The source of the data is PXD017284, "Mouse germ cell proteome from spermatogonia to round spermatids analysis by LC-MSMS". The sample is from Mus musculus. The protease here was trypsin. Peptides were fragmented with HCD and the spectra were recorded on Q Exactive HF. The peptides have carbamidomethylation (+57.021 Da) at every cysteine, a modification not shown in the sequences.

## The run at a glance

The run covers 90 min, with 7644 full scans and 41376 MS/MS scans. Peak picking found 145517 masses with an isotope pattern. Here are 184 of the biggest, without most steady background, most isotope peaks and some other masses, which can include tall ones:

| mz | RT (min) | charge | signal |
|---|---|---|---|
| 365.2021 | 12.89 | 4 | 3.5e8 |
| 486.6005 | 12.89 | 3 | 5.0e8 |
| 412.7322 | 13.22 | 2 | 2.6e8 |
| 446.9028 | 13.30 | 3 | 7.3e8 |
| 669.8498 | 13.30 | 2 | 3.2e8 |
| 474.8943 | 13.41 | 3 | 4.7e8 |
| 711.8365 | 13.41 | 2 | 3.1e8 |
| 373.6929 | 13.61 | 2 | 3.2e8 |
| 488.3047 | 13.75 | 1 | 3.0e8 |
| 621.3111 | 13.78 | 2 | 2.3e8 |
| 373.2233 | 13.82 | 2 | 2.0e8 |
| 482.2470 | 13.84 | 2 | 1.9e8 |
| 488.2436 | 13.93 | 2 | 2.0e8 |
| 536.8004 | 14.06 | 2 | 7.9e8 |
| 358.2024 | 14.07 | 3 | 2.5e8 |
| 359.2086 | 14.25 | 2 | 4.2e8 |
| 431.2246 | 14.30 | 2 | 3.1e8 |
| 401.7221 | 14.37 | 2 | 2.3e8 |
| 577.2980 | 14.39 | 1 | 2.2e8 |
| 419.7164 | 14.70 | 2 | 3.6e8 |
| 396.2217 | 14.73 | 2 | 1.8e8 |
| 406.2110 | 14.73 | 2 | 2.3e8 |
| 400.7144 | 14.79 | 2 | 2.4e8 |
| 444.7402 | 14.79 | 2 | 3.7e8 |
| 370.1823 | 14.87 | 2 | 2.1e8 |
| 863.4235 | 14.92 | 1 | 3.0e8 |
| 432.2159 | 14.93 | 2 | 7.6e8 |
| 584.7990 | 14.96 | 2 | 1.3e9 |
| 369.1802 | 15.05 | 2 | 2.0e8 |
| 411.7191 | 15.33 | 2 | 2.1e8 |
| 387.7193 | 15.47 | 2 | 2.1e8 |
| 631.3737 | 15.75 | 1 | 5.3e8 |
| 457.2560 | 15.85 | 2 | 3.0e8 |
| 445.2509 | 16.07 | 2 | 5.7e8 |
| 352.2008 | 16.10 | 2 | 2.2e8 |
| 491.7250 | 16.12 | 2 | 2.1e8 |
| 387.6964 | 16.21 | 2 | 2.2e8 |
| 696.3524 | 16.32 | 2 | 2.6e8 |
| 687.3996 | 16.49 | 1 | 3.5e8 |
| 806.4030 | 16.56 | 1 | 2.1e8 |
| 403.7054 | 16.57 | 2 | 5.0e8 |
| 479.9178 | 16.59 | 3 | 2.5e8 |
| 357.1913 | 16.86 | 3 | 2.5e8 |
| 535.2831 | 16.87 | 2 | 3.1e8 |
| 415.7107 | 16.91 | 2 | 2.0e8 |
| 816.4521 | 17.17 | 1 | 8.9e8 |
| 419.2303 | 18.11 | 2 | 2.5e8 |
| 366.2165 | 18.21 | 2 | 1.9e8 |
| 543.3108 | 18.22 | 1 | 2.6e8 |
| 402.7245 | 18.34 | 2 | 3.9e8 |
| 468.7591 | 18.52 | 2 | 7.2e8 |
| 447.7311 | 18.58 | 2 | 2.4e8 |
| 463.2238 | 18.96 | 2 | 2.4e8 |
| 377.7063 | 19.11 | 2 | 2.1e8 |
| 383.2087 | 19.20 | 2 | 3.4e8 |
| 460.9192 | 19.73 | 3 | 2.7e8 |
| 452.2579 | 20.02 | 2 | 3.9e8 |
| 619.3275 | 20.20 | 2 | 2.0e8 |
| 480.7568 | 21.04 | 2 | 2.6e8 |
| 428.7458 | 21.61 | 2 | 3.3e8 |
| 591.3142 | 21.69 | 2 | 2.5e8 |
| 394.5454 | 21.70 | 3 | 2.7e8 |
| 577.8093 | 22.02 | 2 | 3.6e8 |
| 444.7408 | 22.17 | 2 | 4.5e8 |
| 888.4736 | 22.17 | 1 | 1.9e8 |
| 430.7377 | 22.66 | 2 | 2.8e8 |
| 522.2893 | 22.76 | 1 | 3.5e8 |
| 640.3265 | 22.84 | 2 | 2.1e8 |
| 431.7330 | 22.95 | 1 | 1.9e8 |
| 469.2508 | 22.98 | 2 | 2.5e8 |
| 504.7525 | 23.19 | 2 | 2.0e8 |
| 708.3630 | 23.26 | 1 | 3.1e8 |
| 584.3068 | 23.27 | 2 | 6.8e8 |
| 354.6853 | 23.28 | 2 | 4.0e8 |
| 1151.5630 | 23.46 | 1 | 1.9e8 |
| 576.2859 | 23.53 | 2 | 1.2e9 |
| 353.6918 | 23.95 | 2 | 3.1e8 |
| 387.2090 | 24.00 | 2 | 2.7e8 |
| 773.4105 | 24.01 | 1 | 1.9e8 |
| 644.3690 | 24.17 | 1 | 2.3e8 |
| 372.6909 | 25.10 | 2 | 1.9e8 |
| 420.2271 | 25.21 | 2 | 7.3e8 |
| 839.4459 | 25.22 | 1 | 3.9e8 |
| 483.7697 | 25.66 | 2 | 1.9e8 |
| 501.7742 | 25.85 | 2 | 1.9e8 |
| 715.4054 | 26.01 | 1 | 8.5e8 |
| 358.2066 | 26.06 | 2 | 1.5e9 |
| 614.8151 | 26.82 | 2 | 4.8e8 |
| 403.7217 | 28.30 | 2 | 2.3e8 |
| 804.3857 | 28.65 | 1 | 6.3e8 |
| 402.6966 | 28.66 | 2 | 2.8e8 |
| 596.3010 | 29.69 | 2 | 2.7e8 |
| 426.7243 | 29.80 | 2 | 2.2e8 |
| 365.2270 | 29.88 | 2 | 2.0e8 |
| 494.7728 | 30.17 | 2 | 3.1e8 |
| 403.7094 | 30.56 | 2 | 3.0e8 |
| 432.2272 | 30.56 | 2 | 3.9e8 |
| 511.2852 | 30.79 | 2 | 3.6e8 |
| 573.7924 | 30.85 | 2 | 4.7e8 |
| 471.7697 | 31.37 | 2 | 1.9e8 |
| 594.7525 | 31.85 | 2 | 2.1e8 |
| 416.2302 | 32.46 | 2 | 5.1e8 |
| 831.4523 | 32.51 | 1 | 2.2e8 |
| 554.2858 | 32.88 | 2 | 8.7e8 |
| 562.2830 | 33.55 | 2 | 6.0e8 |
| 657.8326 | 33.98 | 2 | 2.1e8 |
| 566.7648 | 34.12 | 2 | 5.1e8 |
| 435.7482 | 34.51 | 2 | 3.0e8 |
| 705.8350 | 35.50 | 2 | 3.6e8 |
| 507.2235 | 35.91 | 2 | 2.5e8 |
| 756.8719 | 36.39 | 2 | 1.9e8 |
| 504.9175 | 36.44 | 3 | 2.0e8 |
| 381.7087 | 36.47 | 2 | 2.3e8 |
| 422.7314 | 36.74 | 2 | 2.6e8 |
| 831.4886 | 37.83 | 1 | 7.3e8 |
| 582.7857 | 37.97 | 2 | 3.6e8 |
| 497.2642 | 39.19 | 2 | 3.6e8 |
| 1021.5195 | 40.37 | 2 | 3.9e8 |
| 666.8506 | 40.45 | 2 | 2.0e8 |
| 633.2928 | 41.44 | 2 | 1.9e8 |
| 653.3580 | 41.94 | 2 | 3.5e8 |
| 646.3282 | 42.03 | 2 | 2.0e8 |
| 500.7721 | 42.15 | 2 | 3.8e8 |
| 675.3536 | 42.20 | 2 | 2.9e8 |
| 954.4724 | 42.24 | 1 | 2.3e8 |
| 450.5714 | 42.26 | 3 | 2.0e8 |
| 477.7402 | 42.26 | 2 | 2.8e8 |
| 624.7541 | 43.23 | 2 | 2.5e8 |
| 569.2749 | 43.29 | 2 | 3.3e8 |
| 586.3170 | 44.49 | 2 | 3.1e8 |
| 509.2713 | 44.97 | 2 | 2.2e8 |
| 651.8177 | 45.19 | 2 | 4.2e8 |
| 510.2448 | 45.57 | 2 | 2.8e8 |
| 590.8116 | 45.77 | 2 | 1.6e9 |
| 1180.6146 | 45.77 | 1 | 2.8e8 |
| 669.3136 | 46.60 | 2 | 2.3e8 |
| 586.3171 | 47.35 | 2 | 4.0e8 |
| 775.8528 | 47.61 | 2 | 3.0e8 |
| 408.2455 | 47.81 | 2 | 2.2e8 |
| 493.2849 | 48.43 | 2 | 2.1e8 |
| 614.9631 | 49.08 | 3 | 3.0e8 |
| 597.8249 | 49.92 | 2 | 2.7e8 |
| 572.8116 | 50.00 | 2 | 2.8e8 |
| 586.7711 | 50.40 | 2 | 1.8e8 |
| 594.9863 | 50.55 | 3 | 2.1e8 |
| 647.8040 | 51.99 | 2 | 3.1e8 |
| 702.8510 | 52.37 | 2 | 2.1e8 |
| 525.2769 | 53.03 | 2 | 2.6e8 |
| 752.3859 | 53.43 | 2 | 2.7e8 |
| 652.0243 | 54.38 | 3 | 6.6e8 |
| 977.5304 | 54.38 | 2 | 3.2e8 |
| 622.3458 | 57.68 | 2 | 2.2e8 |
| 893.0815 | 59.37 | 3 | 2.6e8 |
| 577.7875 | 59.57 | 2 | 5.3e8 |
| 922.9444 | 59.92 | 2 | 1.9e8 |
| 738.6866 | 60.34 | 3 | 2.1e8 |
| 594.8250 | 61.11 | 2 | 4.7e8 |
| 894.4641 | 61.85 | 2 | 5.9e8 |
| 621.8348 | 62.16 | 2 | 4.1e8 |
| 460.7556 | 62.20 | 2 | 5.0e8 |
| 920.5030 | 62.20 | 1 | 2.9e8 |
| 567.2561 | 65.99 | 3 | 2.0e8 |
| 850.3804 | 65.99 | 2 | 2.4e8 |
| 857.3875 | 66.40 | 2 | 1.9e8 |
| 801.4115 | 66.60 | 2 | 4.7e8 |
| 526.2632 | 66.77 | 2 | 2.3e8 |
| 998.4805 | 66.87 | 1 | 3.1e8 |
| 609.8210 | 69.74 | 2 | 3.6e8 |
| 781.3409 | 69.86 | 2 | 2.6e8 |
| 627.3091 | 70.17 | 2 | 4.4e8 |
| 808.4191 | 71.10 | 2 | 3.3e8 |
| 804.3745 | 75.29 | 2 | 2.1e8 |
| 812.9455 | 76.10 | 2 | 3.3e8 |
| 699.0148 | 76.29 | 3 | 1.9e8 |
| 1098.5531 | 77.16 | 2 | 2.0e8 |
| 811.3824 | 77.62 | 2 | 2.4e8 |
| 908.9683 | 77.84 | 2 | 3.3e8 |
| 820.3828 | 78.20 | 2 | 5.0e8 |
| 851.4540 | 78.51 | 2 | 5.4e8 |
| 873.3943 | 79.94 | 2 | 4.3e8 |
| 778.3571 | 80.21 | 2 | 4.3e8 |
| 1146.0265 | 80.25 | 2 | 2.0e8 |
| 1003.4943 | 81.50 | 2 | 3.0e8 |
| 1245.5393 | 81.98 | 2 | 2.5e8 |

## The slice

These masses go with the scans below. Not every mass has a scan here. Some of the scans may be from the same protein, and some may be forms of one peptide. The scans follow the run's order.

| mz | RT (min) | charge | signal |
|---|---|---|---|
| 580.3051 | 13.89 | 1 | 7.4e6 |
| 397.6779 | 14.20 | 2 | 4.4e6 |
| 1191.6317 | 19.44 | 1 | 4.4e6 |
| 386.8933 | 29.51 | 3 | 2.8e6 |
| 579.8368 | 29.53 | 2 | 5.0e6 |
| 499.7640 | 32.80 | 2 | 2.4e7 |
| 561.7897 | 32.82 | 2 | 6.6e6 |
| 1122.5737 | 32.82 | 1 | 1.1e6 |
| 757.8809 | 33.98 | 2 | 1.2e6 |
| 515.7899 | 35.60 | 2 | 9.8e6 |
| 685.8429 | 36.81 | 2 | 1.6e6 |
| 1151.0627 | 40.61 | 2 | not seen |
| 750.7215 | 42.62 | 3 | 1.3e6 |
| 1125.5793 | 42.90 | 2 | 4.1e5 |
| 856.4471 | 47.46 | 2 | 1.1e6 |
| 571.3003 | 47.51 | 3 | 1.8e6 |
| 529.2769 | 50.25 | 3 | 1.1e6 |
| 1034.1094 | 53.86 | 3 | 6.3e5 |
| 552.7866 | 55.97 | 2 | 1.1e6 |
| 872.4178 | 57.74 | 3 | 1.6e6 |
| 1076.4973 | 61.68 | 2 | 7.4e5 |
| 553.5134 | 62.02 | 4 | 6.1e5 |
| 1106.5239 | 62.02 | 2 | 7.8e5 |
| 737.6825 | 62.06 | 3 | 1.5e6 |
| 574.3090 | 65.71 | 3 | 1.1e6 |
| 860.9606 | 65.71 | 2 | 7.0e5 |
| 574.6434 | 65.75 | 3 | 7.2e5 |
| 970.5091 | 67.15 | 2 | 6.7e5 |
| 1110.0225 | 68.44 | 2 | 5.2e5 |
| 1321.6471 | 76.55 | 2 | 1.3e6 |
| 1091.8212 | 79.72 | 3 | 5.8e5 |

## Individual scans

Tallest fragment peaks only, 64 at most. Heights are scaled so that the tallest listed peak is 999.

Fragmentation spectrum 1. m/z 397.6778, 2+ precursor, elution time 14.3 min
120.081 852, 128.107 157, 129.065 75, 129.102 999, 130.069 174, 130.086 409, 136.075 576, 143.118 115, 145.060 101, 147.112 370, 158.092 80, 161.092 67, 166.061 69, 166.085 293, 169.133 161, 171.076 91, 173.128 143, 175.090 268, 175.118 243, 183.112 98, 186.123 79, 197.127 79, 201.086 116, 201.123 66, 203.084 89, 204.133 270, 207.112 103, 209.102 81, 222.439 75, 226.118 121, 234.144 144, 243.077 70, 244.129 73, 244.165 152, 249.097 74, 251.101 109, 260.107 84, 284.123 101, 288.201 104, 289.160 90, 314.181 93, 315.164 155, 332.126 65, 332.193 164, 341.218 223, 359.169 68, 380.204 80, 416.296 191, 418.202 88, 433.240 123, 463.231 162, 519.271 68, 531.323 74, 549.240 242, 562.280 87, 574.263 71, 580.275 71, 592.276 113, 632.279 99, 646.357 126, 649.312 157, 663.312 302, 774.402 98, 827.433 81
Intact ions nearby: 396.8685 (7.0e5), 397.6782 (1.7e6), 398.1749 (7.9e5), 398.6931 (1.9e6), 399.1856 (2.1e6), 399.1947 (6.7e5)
Peak annotations:
147.112: y(1)
204.133: y(2)
332.193: y(3)
463.231: y(4)
592.276: y(5)
663.312: y(6)
203.084: b(2)
332.126: b(3)
129.102: y(1)-H2O
130.086: y(1)-NH3
186.123: y(2)-H2O
314.181: y(3)-H2O
315.164: y(3)-NH3
574.263: y(5)-H2O
175.090: a(2)
Ranked matches:
* MAEMQGK - 0.99

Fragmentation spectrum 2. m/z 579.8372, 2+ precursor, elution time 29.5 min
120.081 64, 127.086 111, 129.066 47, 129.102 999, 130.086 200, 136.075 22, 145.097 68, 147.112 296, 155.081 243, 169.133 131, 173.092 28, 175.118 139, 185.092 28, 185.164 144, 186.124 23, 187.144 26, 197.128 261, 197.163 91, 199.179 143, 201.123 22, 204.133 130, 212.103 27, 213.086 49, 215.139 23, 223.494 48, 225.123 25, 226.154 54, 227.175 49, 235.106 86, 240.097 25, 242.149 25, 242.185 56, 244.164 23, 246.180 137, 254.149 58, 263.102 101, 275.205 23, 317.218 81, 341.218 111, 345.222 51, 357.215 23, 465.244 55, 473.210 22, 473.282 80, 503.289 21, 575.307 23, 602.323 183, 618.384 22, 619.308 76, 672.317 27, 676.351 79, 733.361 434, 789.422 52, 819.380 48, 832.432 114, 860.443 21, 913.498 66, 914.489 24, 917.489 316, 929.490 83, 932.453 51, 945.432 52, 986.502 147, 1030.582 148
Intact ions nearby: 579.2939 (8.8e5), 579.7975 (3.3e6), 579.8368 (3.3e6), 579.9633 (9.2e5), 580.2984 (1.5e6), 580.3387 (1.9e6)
Peak annotations:
147.112: y(1)
246.180: y(2)
575.307: y(5)
676.351: y(6)
789.422: y(7)
917.489: y(9)
1030.582: y(10)
242.185: b(2)
913.498: b(9)
129.102: y(1)-H2O
130.086: y(1)-NH3
357.215: y(3)-H2O
242.149: internal-LGA
Ranked matches:
* KLGALTAEEVK - 0.99
Looks chimeric with: ATGPVMEQAVR (2+, m/z 579.80): b(2) 173.092, y(1) 175.118, y(3) 345.222, y(4) 473.282, y(5) 602.323, y(6) 733.361, y(7) 832.432, y(8) 929.490, y(9) 986.502

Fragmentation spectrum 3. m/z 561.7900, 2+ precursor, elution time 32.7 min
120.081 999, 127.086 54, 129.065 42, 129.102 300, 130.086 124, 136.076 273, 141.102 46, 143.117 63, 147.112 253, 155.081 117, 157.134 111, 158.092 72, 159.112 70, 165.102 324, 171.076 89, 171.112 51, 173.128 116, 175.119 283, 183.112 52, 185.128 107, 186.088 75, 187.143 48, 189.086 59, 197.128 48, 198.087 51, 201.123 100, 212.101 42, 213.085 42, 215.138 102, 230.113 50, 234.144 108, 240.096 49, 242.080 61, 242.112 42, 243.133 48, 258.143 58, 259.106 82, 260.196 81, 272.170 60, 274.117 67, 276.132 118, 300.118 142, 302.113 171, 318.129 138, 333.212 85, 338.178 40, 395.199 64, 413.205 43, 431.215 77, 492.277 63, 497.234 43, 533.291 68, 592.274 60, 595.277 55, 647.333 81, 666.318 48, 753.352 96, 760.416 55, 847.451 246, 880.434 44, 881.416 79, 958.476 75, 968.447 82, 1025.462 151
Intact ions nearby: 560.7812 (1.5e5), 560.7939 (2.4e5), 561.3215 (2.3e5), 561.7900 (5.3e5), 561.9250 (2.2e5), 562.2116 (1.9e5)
Peak annotations:
147.112: y(1)
234.144: y(2)
333.212: y(3)
533.291: y(5)
647.333: y(6)
760.416: y(7)
847.451: y(8)
276.132: b(2)
129.102: y(1)-H2O
130.086: y(1)-NH3
258.143: y(5)-H2O^2+
259.106: b(2)-NH3
120.081: F immonium
Ranked matches:
* FQSLNAEVSK - 0.99

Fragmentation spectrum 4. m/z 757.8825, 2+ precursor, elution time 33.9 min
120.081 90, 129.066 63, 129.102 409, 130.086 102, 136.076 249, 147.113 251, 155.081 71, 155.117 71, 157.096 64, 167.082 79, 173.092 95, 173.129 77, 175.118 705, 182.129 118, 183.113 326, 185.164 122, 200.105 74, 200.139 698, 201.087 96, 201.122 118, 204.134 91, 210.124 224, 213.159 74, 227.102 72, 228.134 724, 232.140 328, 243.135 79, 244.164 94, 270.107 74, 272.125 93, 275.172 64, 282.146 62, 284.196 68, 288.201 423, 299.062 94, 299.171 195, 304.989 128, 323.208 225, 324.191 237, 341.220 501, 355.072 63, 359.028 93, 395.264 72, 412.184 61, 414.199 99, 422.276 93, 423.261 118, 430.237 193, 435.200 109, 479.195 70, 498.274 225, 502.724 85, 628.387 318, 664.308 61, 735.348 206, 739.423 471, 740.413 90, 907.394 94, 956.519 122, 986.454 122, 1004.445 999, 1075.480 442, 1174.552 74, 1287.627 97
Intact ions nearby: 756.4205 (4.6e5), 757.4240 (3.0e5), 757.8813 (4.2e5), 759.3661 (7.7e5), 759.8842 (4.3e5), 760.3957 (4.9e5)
Peak annotations:
147.113: y(1)
204.134: y(2)
275.172: y(3)
435.200: y(4)
664.308: y(7)
735.348: y(8)
907.394: y(10)
1004.445: y(11)
502.724: y(11)^2+
1075.480: y(12)
1174.552: y(13)
1287.627: y(14)
228.134: b(2)
341.220: b(3)
129.102: y(1)-H2O
130.086: y(1)-NH3
210.124: b(2)-H2O
323.208: b(3)-H2O
324.191: b(3)-NH3
422.276: b(4)-H2O
423.261: b(4)-NH3
200.139: a(2)
129.066: internal-AG
155.081: internal-PG
173.092: internal-TA
185.164: internal-VL-CO
213.159: internal-VL
270.107: internal-PGN[Deamidated]
284.196: internal-LVA
Ranked matches:
* QVLVAPGN[Deamidated]AGTACAGK - 0.98

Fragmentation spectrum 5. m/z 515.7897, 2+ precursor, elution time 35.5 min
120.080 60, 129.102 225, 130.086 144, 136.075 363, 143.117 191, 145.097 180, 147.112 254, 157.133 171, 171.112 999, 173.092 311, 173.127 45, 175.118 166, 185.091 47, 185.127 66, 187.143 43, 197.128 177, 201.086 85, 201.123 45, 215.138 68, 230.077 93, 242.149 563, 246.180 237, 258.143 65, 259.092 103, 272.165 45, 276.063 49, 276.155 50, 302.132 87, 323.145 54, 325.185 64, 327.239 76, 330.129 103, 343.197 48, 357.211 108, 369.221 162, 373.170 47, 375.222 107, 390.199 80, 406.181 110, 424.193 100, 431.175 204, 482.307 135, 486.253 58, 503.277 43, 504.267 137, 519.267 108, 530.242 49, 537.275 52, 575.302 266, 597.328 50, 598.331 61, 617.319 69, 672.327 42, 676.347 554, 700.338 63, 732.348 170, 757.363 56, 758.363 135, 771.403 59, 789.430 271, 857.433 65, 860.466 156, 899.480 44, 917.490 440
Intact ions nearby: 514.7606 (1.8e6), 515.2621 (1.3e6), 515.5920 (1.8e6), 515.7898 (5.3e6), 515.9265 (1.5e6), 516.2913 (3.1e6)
Against scan 2, this peptide measures about 128.10 Da lighter. The peaks in common include scan 2's y(1), y(2), y(5), y(6), y(7) and y(9).
Peak annotations:
147.112: y(1)
246.180: y(2)
375.222: y(3)
504.267: y(4)
575.302: y(5)
676.347: y(6)
789.430: y(7)
860.466: y(8)
917.490: y(9)
171.112: b(2)
242.149: b(3)
129.102: y(1)-H2O
130.086: y(1)-NH3
357.211: y(3)-H2O
486.253: y(4)-H2O
899.480: y(9)-H2O
143.117: a(2)
145.097: internal-TA-CO
157.133: internal-AL-CO
173.092: internal-TA
185.127: internal-AL
187.143: internal-LT-CO
197.128: internal-LT-H2O
201.086: internal-AE
215.138: internal-LT
259.092: internal-EE
302.132: internal-TAE
330.129: internal-AEE
343.197: internal-GALT
431.175: internal-TAEE
Ranked matches:
* LGALTAEEVK - 0.99

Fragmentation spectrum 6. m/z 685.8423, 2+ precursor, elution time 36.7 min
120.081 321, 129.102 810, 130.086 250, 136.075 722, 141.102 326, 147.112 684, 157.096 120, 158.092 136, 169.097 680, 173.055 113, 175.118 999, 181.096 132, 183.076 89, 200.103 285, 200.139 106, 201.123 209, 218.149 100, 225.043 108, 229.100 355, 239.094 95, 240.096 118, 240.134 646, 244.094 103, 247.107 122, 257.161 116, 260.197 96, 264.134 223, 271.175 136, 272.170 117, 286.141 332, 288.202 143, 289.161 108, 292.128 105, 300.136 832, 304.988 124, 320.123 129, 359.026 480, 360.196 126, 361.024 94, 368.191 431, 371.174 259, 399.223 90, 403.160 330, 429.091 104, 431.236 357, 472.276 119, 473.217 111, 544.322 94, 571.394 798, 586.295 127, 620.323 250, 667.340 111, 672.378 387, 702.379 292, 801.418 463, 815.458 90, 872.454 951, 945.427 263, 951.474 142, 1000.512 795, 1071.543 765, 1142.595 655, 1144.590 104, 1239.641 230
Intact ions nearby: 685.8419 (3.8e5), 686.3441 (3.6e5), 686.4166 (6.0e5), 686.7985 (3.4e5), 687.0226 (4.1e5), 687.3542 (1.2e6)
Peak annotations:
175.118: y(1)
289.161: y(2)
360.196: y(3)
431.236: y(4)
544.322: y(5)
672.378: y(6)
801.418: y(7)
872.454: y(8)
1000.512: y(9)
1071.543: y(10)
1142.595: y(11)
1239.641: y(12)
620.323: y(12)^2+
229.100: b(2)
300.136: b(3)
371.174: b(4)
158.092: y(1)-NH3
141.102: internal-PA-CO
169.097: internal-PA
200.103: internal-AQ
240.134: internal-PAA
368.191: internal-PAAQ
Ranked matches:
* MPAAQAEQLAANR - 0.99

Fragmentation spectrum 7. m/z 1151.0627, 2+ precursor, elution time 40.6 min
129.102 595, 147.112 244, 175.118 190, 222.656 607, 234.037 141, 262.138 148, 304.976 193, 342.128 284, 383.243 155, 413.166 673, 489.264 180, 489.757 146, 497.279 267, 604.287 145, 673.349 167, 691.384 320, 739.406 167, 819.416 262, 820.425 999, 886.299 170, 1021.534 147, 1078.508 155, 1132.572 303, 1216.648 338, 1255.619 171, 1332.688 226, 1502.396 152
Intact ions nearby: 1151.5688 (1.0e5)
Peak annotations:
147.112: y(1)
262.138: y(2)
489.264: y(4)
604.287: y(5)
497.279: b(4)
739.406: b(6)
1255.619: b(11)
129.102: y(1)-H2O
1021.534: b(9)-H2O
Ranked matches:
* RKPDLENVSSEGGGGTLDNLDK - 0.90

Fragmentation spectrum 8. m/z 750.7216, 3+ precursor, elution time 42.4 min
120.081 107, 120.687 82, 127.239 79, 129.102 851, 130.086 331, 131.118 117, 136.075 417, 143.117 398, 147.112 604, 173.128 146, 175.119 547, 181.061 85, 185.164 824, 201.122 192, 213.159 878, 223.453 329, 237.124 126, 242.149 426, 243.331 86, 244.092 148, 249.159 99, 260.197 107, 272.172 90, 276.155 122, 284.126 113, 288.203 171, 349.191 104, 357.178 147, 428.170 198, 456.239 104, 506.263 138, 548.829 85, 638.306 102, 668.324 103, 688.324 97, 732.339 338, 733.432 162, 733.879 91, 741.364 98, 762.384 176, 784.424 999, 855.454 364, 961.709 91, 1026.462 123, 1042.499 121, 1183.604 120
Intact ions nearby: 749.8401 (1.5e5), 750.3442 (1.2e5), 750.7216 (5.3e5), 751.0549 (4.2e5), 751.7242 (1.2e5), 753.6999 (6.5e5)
Peak annotations:
147.112: y(1)
276.155: y(2)
855.454: y(8)
733.879: y(14)^2+
762.384: y(15)^2+
213.159: b(2)
784.424: b(8)
129.102: y(1)-H2O
130.086: y(1)-NH3
185.164: a(2)
284.126: internal-PAD
357.178: internal-LQD
Ranked matches:
* VILQDSAGPADSLQAPPKGEEK - 0.90

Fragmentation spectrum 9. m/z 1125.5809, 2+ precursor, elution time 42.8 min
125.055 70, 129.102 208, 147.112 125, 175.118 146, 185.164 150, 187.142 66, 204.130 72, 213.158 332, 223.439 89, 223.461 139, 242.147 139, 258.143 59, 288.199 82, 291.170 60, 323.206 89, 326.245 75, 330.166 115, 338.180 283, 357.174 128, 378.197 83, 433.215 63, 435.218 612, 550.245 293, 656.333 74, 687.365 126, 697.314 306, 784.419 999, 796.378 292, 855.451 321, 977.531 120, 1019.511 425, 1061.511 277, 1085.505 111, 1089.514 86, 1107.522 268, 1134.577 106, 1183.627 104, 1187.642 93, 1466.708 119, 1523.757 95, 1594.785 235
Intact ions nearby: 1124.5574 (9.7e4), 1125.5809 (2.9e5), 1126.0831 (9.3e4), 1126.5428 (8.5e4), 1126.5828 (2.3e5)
The same neutral mass as scan 8, in a different charge state and at about the same time. Recurring here: scan 8's b(2), b(8), y(1) and y(8).
Peak annotations:
147.112: y(1)
687.365: y(6)
855.451: y(8)
1183.627: y(11)
1523.757: y(15)
1594.785: y(16)
1019.511: y(20)^2+
213.158: b(2)
326.245: b(3)
784.419: b(8)
129.102: y(1)-H2O
258.143: y(2)-H2O
185.164: a(2)
323.206: internal-PPK
357.174: internal-LQD
Ranked matches:
* VILQDSAGPADSLQAPPKGEEK - 0.90

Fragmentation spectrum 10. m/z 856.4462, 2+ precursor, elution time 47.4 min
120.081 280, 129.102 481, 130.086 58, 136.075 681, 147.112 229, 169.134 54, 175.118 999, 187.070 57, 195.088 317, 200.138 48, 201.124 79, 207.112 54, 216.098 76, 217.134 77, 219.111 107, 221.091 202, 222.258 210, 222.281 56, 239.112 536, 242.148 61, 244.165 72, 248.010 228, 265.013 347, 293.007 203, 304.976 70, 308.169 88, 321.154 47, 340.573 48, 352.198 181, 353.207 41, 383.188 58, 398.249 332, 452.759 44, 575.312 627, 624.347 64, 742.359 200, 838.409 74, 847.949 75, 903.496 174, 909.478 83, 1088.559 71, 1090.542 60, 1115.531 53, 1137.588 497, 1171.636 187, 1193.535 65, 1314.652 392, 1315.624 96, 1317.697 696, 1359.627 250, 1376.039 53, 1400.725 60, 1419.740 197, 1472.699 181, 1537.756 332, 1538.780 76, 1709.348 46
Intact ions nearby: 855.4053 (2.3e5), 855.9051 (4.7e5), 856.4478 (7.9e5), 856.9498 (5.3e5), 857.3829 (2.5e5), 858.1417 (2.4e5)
Peak annotations:
175.118: y(1)
575.312: y(5)
1088.559: y(10)
1314.652: y(12)
242.148: b(2)
398.249: b(3)
624.347: b(5)
909.478: b(8)
1137.588: b(10)
1537.756: b(14)
847.949: parent-NH3^2+
383.188: internal-PEGV
Ranked matches:
* LQRPEGVEIDATLDR - 0.90

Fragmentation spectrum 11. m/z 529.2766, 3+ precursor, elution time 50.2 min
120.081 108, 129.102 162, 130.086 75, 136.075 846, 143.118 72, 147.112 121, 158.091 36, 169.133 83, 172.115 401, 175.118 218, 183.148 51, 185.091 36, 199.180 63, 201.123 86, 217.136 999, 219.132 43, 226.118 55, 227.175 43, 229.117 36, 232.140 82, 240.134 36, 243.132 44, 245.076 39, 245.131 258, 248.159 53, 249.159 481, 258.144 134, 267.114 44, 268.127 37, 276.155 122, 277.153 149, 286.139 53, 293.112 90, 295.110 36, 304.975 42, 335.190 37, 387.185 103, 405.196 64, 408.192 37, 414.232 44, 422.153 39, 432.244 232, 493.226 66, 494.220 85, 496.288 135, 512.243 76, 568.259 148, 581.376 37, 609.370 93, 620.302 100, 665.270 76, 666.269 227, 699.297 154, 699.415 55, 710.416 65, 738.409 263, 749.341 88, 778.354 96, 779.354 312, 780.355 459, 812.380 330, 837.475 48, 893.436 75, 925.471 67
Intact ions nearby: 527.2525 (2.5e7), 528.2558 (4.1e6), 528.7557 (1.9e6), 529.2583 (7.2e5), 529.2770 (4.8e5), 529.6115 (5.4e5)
Peak annotations:
147.112: y(1)
248.159: y(2)
335.190: y(3)
432.244: y(4)
620.302: y(6)
749.341: y(7)
496.288: b(4)
609.370: b(5)
738.409: b(6)
837.475: b(7)
129.102: y(1)-H2O
130.086: y(1)-NH3
414.232: y(4)-H2O
175.118: b(3)-H2O^2+
240.134: b(4)-NH3^2+
581.376: a(5)
710.416: a(6)
Ranked matches:
* RPLELEVEGMPSTK - 0.99
Looks chimeric with: MILMYEEK (2+, m/z 528.76): b(2) 245.131, y(2) 276.155, y(3) 405.196, y(4) 568.259, y(5) 699.297, y(6) 812.380

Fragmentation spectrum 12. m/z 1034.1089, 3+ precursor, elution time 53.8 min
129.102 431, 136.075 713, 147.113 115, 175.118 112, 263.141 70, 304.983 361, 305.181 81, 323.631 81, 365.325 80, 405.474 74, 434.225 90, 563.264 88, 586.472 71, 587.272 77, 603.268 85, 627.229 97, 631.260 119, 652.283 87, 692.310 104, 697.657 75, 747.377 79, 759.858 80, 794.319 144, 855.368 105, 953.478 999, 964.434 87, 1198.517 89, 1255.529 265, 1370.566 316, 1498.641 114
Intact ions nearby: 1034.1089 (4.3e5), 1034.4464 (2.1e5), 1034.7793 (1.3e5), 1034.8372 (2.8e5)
Peak annotations:
147.113: y(1)
305.181: y(3)
434.225: y(4)
563.264: y(5)
692.310: y(6)
855.368: y(7)
1198.517: y(11)
1255.529: y(12)
1370.566: y(13)
1498.641: y(14)
631.260: b(5)
794.319: b(6)
964.434: b(8)
129.102: y(1)-H2O
603.268: a(5)
136.075: Y immonium
Ranked matches:
* YCGHLYGLGSGSSYVQN[Deamidated]GTGNAYEEEASK at M+1 - 0.90

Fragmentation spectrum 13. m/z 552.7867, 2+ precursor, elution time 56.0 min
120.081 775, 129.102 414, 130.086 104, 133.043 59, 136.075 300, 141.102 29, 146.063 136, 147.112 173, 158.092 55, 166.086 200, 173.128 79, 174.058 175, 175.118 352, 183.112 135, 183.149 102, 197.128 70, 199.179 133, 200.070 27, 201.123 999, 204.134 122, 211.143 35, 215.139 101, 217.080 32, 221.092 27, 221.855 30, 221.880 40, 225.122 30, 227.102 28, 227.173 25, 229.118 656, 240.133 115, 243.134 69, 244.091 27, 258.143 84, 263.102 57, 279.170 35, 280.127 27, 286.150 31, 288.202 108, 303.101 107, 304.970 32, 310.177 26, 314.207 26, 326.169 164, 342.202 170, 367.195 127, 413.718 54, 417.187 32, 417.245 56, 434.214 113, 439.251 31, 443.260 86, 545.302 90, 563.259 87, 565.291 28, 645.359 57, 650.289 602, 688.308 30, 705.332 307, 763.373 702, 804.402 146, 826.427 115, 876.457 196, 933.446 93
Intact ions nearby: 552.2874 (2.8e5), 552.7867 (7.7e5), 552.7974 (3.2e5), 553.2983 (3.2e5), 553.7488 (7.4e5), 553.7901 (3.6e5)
Peak annotations:
175.118: y(1)
434.214: y(3)
563.259: y(4)
650.289: y(5)
763.373: y(6)
876.457: y(7)
229.118: b(2)
342.202: b(3)
158.092: y(1)-NH3
286.150: y(2)-NH3
417.187: y(3)-NH3
201.123: a(2)
314.207: a(3)
199.179: internal-LI-CO
217.080: internal-SE
227.173: internal-LI
Ranked matches:
* DLIISEMQR - 0.99

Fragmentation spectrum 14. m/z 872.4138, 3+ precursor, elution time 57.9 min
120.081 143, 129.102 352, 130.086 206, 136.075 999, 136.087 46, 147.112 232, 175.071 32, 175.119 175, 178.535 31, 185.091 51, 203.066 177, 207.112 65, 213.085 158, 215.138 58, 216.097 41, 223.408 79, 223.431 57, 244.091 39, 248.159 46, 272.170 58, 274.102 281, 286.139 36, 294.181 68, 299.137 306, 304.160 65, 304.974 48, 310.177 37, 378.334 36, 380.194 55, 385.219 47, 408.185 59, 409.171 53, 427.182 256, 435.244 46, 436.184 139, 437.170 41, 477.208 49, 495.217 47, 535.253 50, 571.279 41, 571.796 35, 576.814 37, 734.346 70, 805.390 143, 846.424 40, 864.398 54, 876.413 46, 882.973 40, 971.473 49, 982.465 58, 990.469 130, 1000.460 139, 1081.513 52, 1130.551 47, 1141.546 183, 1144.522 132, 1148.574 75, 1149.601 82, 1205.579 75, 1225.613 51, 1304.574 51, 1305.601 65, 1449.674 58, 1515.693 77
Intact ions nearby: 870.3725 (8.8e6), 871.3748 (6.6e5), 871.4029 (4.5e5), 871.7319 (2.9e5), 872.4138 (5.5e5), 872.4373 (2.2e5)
Peak annotations:
147.112: y(1)
436.184: y(3)
535.253: y(4)
734.346: y(6)
805.390: y(7)
876.413: y(8)
990.469: y(9)
1515.693: y(14)
1000.460: b(10)
129.102: y(1)-H2O
130.086: y(1)-NH3
982.465: b(10)-H2O
1081.513: b(11)-H2O
286.139: internal-LDG
427.182: internal-PDVD
Ranked matches:
* TANQTLDGQAVPDVDVNAAAQVCEK at M+1 - 0.90

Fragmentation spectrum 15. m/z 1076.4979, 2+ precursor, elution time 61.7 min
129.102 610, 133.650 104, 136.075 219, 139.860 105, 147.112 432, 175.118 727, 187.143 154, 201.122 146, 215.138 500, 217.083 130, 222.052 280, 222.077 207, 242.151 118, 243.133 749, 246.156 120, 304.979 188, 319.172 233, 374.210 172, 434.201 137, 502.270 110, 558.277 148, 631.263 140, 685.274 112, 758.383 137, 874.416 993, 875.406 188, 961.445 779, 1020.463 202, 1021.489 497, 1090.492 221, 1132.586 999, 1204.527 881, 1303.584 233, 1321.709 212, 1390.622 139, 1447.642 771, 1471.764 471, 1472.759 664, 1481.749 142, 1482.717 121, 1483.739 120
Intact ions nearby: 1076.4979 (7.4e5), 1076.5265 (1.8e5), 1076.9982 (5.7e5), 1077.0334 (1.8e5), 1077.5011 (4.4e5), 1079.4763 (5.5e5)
Peak annotations:
175.118: y(1)
246.156: y(2)
374.210: y(3)
502.270: y(4)
874.416: y(8)
961.445: y(9)
1090.492: y(10)
1204.527: y(11)
1303.584: y(12)
1390.622: y(13)
1447.642: y(14)
243.133: b(2)
558.277: b(5)
215.138: a(2)
Ranked matches:
* LELDSFGSVNESPSGMQQAR - 0.99

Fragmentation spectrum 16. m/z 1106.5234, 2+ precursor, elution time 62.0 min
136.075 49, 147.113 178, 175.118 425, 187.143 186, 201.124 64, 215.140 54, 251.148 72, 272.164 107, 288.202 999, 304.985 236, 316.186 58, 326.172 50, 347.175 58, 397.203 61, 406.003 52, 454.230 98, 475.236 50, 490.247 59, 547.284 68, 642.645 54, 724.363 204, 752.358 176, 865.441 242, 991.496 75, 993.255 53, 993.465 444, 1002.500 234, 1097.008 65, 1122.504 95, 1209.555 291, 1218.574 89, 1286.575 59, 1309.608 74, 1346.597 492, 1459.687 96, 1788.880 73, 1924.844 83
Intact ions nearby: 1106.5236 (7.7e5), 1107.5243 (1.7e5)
Peak annotations:
175.118: y(1)
288.202: y(2)
547.284: y(5)
993.465: y(8)
1122.504: y(9)
1209.555: y(10)
1346.597: y(11)
1459.687: y(12)
272.164: b(3)
752.358: b(7)
865.441: b(8)
1002.500: b(9)
1218.574: b(11)
724.363: a(7)
1097.008: parent-H2O^2+
251.148: internal-HL
136.075: Y immonium
Ranked matches:
* SALLDDHLHSEPYWSGDLR at M+1 - 0.99

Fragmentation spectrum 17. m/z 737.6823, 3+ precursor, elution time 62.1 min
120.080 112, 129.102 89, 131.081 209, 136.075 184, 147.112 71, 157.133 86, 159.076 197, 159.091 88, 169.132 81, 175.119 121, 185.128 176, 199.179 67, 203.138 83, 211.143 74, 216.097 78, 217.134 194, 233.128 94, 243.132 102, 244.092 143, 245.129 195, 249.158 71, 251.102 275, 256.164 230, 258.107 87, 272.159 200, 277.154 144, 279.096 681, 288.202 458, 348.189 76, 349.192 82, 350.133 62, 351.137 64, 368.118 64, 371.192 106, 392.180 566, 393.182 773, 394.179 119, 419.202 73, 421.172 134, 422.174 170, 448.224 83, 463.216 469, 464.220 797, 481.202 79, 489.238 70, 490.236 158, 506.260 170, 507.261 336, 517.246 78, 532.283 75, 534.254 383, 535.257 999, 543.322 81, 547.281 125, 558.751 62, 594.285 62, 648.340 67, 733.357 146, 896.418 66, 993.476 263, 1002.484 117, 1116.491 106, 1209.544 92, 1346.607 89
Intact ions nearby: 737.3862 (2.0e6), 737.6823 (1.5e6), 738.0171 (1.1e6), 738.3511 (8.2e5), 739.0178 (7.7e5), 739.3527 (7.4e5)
Peak annotations:
175.119: y(1)
288.202: y(2)
547.281: y(5)
733.357: y(6)
896.418: y(7)
993.476: y(8)
1209.544: y(10)
1346.607: y(11)
159.076: b(2)
272.159: b(3)
1002.484: b(9)
131.081: a(2)
136.075: Y immonium
159.091: W immonium
Ranked matches:
* SALLDDHLHSEPYWSGDLR - 0.99

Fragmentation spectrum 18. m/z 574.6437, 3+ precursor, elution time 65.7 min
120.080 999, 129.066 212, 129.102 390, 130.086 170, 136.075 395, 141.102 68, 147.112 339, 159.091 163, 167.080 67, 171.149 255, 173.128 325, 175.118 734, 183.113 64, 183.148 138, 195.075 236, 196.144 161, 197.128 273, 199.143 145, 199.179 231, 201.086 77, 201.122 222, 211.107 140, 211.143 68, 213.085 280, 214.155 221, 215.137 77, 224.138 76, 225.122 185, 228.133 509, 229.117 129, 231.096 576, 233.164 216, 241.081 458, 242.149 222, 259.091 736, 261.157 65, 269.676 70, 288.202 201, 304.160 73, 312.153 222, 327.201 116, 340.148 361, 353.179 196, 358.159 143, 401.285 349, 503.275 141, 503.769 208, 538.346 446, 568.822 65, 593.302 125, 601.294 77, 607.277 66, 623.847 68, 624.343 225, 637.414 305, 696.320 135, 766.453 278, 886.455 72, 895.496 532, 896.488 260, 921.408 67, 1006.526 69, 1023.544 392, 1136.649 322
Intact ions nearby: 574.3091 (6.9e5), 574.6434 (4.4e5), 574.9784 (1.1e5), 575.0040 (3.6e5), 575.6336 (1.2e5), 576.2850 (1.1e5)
Peak annotations:
175.118: y(1)
288.202: y(2)
401.285: y(3)
538.346: y(4)
269.676: y(4)^2+
637.414: y(5)
766.453: y(6)
895.496: y(7)
1023.544: y(8)
568.822: y(9)^2+
259.091: b(2)
358.159: b(3)
1006.526: y(8)-NH3
503.275: y(8)-H2O^2+
503.769: y(8)-NH3^2+
623.847: y(10)-H2O^2+
624.343: y(10)-NH3^2+
241.081: b(2)-H2O
340.148: b(3)-H2O
231.096: a(2)
171.149: internal-VV-CO
199.143: internal-VV
201.122: internal-EV-CO
211.107: internal-EV-H2O
214.155: internal-QL-CO
228.133: internal-VQ
229.117: internal-EV
242.149: internal-QL
327.201: internal-VVQ
Ranked matches:
* EEVVQLQEEVHLLR at M+1 - 0.99

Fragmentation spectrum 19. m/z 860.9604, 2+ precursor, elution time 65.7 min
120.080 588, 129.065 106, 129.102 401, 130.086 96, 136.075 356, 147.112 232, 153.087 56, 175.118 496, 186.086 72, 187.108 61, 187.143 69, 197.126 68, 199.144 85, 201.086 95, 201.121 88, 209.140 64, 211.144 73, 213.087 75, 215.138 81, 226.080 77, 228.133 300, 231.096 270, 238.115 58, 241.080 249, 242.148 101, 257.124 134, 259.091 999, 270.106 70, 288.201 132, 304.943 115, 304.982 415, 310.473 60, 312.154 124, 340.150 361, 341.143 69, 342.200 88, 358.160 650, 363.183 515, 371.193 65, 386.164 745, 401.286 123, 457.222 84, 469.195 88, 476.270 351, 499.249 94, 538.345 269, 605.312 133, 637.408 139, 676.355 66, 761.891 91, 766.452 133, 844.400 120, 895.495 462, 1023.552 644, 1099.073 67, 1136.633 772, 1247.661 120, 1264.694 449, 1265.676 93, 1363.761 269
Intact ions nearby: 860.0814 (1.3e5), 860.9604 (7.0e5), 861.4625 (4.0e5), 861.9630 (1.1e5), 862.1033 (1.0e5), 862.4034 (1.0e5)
Peak annotations:
175.118: y(1)
288.201: y(2)
401.286: y(3)
538.345: y(4)
637.408: y(5)
766.452: y(6)
895.495: y(7)
1023.552: y(8)
1136.633: y(9)
1264.694: y(10)
1363.761: y(11)
259.091: b(2)
358.160: b(3)
457.222: b(4)
1247.661: y(10)-NH3
241.080: b(2)-H2O
340.150: b(3)-H2O
231.096: a(2)
199.144: internal-VV
228.133: internal-VQ
242.148: internal-QL
371.193: internal-LQE
499.249: internal-QLQE
Ranked matches:
* EEVVQLQEEVHLLR - 0.99

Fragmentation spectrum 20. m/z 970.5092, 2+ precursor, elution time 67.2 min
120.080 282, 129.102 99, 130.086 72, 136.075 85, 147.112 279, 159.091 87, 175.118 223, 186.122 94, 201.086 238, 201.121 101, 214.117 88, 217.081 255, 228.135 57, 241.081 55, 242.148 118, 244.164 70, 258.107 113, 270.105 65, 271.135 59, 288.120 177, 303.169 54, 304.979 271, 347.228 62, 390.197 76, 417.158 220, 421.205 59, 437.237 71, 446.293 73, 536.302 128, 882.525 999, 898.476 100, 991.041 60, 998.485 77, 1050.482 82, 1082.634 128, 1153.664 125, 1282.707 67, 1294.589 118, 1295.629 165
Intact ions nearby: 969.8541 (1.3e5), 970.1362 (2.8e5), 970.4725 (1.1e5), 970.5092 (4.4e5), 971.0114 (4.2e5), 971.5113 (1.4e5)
Peak annotations:
147.112: y(1)
347.228: y(3)
446.293: y(4)
882.525: y(8)
1082.634: y(10)
1153.664: y(11)
1282.707: y(12)
217.081: b(2)
288.120: b(3)
417.158: b(4)
129.102: y(1)-H2O
130.086: y(1)-NH3
270.105: b(3)-H2O
201.086: internal-EA
201.121: internal-SL
242.148: internal-LQ
258.107: internal-QE
437.237: internal-LPPE
536.302: internal-PPEIV
Ranked matches:
* SEAELQEASLPPEIVTVK - 0.99

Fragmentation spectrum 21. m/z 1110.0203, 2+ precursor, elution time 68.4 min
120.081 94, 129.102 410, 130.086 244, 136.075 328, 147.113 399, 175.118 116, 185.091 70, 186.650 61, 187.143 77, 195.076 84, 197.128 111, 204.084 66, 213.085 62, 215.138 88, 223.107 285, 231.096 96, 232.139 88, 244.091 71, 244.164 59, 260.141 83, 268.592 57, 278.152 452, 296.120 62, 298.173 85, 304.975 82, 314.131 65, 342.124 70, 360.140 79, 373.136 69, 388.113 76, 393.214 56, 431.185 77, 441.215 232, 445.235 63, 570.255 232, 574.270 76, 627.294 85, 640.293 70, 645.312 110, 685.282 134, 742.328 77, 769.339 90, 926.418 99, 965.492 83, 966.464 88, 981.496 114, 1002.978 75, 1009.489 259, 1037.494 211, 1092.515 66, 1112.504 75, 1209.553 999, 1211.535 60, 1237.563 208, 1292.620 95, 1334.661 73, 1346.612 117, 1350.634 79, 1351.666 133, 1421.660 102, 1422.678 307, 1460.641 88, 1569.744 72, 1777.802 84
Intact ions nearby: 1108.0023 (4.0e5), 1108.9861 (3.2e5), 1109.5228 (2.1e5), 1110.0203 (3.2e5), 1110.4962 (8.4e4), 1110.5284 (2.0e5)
Peak annotations:
147.113: y(1)
278.152: y(2)
441.215: y(3)
570.255: y(4)
685.282: y(5)
926.418: y(7)
1112.504: y(8)
1209.553: y(9)
1346.612: y(10)
215.138: b(2)
574.270: b(5)
645.312: b(6)
1009.489: b(9)
1292.620: b(11)
129.102: y(1)-H2O
130.086: y(1)-NH3
260.141: y(2)-H2O
197.128: b(2)-H2O
298.173: b(3)-H2O
627.294: b(6)-H2O
187.143: a(2)
981.496: a(9)
213.085: internal-TE-H2O
231.096: internal-TE
244.091: internal-QD
360.140: internal-TEE
373.136: internal-QDE
136.075: Y immonium
Ranked matches:
* LTTEEALNHPWLQDEYMK at M+1 - 0.99

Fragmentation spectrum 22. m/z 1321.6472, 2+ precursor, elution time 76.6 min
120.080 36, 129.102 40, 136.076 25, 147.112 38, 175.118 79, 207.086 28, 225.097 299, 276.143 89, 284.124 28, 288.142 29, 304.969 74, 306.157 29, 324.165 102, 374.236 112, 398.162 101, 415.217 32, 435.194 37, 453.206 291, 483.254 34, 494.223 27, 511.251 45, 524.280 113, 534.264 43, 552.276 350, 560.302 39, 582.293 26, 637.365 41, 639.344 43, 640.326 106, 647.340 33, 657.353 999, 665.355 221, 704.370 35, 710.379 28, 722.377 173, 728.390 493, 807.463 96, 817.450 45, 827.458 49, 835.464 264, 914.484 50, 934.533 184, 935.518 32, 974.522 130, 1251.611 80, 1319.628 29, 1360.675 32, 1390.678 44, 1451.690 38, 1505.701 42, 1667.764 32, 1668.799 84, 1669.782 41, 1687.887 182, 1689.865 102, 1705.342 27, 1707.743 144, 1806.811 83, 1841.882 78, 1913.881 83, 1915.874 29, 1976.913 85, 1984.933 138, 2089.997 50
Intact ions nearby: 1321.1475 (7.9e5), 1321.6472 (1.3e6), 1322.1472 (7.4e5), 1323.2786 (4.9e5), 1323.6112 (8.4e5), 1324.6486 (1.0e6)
Peak annotations:
147.112: y(1)
374.236: y(3)
560.302: y(5)
657.353: y(6)
728.390: y(7)
827.458: y(8)
974.522: y(9)
1319.628: y(12)
1390.678: y(13)
1505.701: y(14)
1707.743: y(16)
1806.811: y(17)
1976.913: y(19)
2089.997: y(20)
225.097: b(2)
324.165: b(3)
453.206: b(4)
552.276: b(5)
665.355: b(6)
722.377: b(7)
835.464: b(8)
934.533: b(9)
1251.611: b(12)
1451.690: b(14)
1667.764: b(16)
1913.881: b(18)
1984.933: b(19)
129.102: y(1)-H2O
639.344: y(6)-H2O
640.326: y(6)-NH3
710.379: y(7)-H2O
207.086: b(2)-H2O
306.157: b(3)-H2O
435.194: b(4)-H2O
534.264: b(5)-H2O
647.340: b(6)-H2O
704.370: b(7)-H2O
817.450: b(8)-H2O
524.280: a(5)
637.365: a(6)
807.463: a(8)
284.124: internal-PGE
398.162: internal-PGEN
415.217: internal-SVEV
511.251: internal-PGENL
120.080: F immonium
Ranked matches:
* HSVEVLGIVSDDAETDFVAPGENLK at M+1 - 0.99

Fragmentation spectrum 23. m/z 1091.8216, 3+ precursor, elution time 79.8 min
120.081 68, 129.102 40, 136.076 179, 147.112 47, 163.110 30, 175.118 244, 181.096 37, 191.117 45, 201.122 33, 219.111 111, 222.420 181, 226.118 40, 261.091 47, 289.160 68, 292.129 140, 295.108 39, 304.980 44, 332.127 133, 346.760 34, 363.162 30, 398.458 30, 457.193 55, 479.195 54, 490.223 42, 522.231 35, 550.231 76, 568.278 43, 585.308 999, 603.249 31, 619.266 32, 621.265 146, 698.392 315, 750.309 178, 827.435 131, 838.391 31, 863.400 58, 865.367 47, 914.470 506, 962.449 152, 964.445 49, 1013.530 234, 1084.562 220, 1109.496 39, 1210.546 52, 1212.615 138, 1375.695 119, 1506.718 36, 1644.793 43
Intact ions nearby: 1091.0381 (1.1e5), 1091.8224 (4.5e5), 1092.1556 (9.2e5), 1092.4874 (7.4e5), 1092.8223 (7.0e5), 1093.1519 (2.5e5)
Peak annotations:
175.118: y(1)
289.160: y(2)
585.308: y(5)
698.392: y(6)
827.435: y(7)
914.470: y(8)
1013.530: y(9)
1084.562: y(10)
1212.615: y(11)
1375.695: y(12)
1506.718: y(13)
219.111: b(2)
479.195: b(4)
550.231: b(5)
621.265: b(6)
750.309: b(7)
863.400: b(8)
964.445: b(9)
568.278: y(5)-NH3
603.249: b(6)-H2O
191.117: a(2)
226.118: internal-PQ
261.091: internal-ME
292.129: internal-YQ
295.108: internal-MY
332.127: internal-MEA
363.162: internal-YQA
120.081: F immonium
136.076: Y immonium
Ranked matches:
* AFMEAAEITDEDNSTAAMYQAVSELPQANR - 0.99

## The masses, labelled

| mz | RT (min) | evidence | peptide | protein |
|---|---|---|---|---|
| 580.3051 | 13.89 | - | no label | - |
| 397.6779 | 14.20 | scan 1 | MAEMQGK | Sun2 |
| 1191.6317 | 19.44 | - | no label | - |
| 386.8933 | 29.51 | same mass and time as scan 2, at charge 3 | KLGALTAEEVK | Krr1 |
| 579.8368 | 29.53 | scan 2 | KLGALTAEEVK | Krr1 |
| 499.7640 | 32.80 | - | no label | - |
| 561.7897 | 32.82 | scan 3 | FQSLNAEVSK | Serpinb1a |
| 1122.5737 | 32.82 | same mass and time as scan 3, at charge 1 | FQSLNAEVSK | Serpinb1a |
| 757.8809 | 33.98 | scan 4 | QVLVAPGN[Deamidated]AGTACAGK | Gart |
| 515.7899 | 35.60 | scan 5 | LGALTAEEVK | Krr1 |
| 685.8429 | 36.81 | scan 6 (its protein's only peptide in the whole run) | MPAAQAEQLAANR | Otud6a (rests on one peptide) |
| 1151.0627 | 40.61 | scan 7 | RKPDLENVSSEGGGGTLDNLDK | Rif1 |
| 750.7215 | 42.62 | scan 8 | VILQDSAGPADSLQAPPKGEEK | Rif1 |
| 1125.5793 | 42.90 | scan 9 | VILQDSAGPADSLQAPPKGEEK | Rif1 |
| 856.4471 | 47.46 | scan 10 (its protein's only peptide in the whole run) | LQRPEGVEIDATLDR | Pinx1 (rests on one peptide) |
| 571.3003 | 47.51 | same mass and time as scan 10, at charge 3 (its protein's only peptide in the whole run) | LQRPEGVEIDATLDR | Pinx1 (rests on one peptide) |
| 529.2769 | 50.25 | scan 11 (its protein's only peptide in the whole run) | RPLELEVEGMPSTK | Chek2 (rests on one peptide) |
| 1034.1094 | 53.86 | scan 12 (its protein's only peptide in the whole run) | YCGHLYGLGSGSSYVQN[Deamidated]GTGNAYEEEASK at M+1 | Cnot7 (rests on one peptide) |
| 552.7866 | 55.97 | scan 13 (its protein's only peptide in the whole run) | DLIISEMQR | Arhgef11 (rests on one peptide) |
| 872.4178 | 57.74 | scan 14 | TANQTLDGQAVPDVDVNAAAQVCEK at M+1 | Rif1 |
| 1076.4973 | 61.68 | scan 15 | LELDSFGSVNESPSGMQQAR | Rif1 |
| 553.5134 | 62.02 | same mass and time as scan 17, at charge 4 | SALLDDHLHSEPYWSGDLR | Sun2 |
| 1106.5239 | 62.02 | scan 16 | SALLDDHLHSEPYWSGDLR at M+1 | Sun2 |
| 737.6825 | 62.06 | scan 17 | SALLDDHLHSEPYWSGDLR | Sun2 |
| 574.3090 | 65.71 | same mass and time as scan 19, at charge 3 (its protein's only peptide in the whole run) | EEVVQLQEEVHLLR | Kazn (rests on one peptide) |
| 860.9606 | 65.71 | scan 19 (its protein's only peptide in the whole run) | EEVVQLQEEVHLLR | Kazn (rests on one peptide) |
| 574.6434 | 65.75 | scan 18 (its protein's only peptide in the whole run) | EEVVQLQEEVHLLR at M+1 | Kazn (rests on one peptide) |
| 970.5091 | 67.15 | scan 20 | SEAELQEASLPPEIVTVK | Rif1 |
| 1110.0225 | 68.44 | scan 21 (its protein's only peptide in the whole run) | LTTEEALNHPWLQDEYMK at M+1 | Chek2 (rests on one peptide) |
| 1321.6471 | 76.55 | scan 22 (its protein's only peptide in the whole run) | HSVEVLGIVSDDAETDFVAPGENLK at M+1 | Gspt2 (rests on one peptide) |
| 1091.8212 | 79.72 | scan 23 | AFMEAAEITDEDNSTAAMYQAVSELPQANR | Racgap1 |

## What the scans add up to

- Scans 1, 16 and 17: 2 peptides of SUN domain-containing protein 2 (Sun2, Q8BJS4). These scans cover residues 92-110 and 510-516 of its 731 residues.
- Scans 2 and 5: 2 peptides of KRR1 small subunit processome component homolog (Krr1, Q8BGA5). These scans cover residues 356-366 of its 380 residues.
- Scans 7, 8, 9, 14, 15 and 20: 5 peptides of Telomere-associated protein RIF1 (Rif1, Q6PR54). These scans cover residues 1489-1510, 1583-1607, 1614-1635, 1787-1804 and 2098-2117 of its 2419 residues.
- Scans 11 and 21: 2 peptides of Serine/threonine-protein kinase Chk2 (Chek2, Q9Z265). These scans cover residues 479-496 and 524-537 of its 546 residues.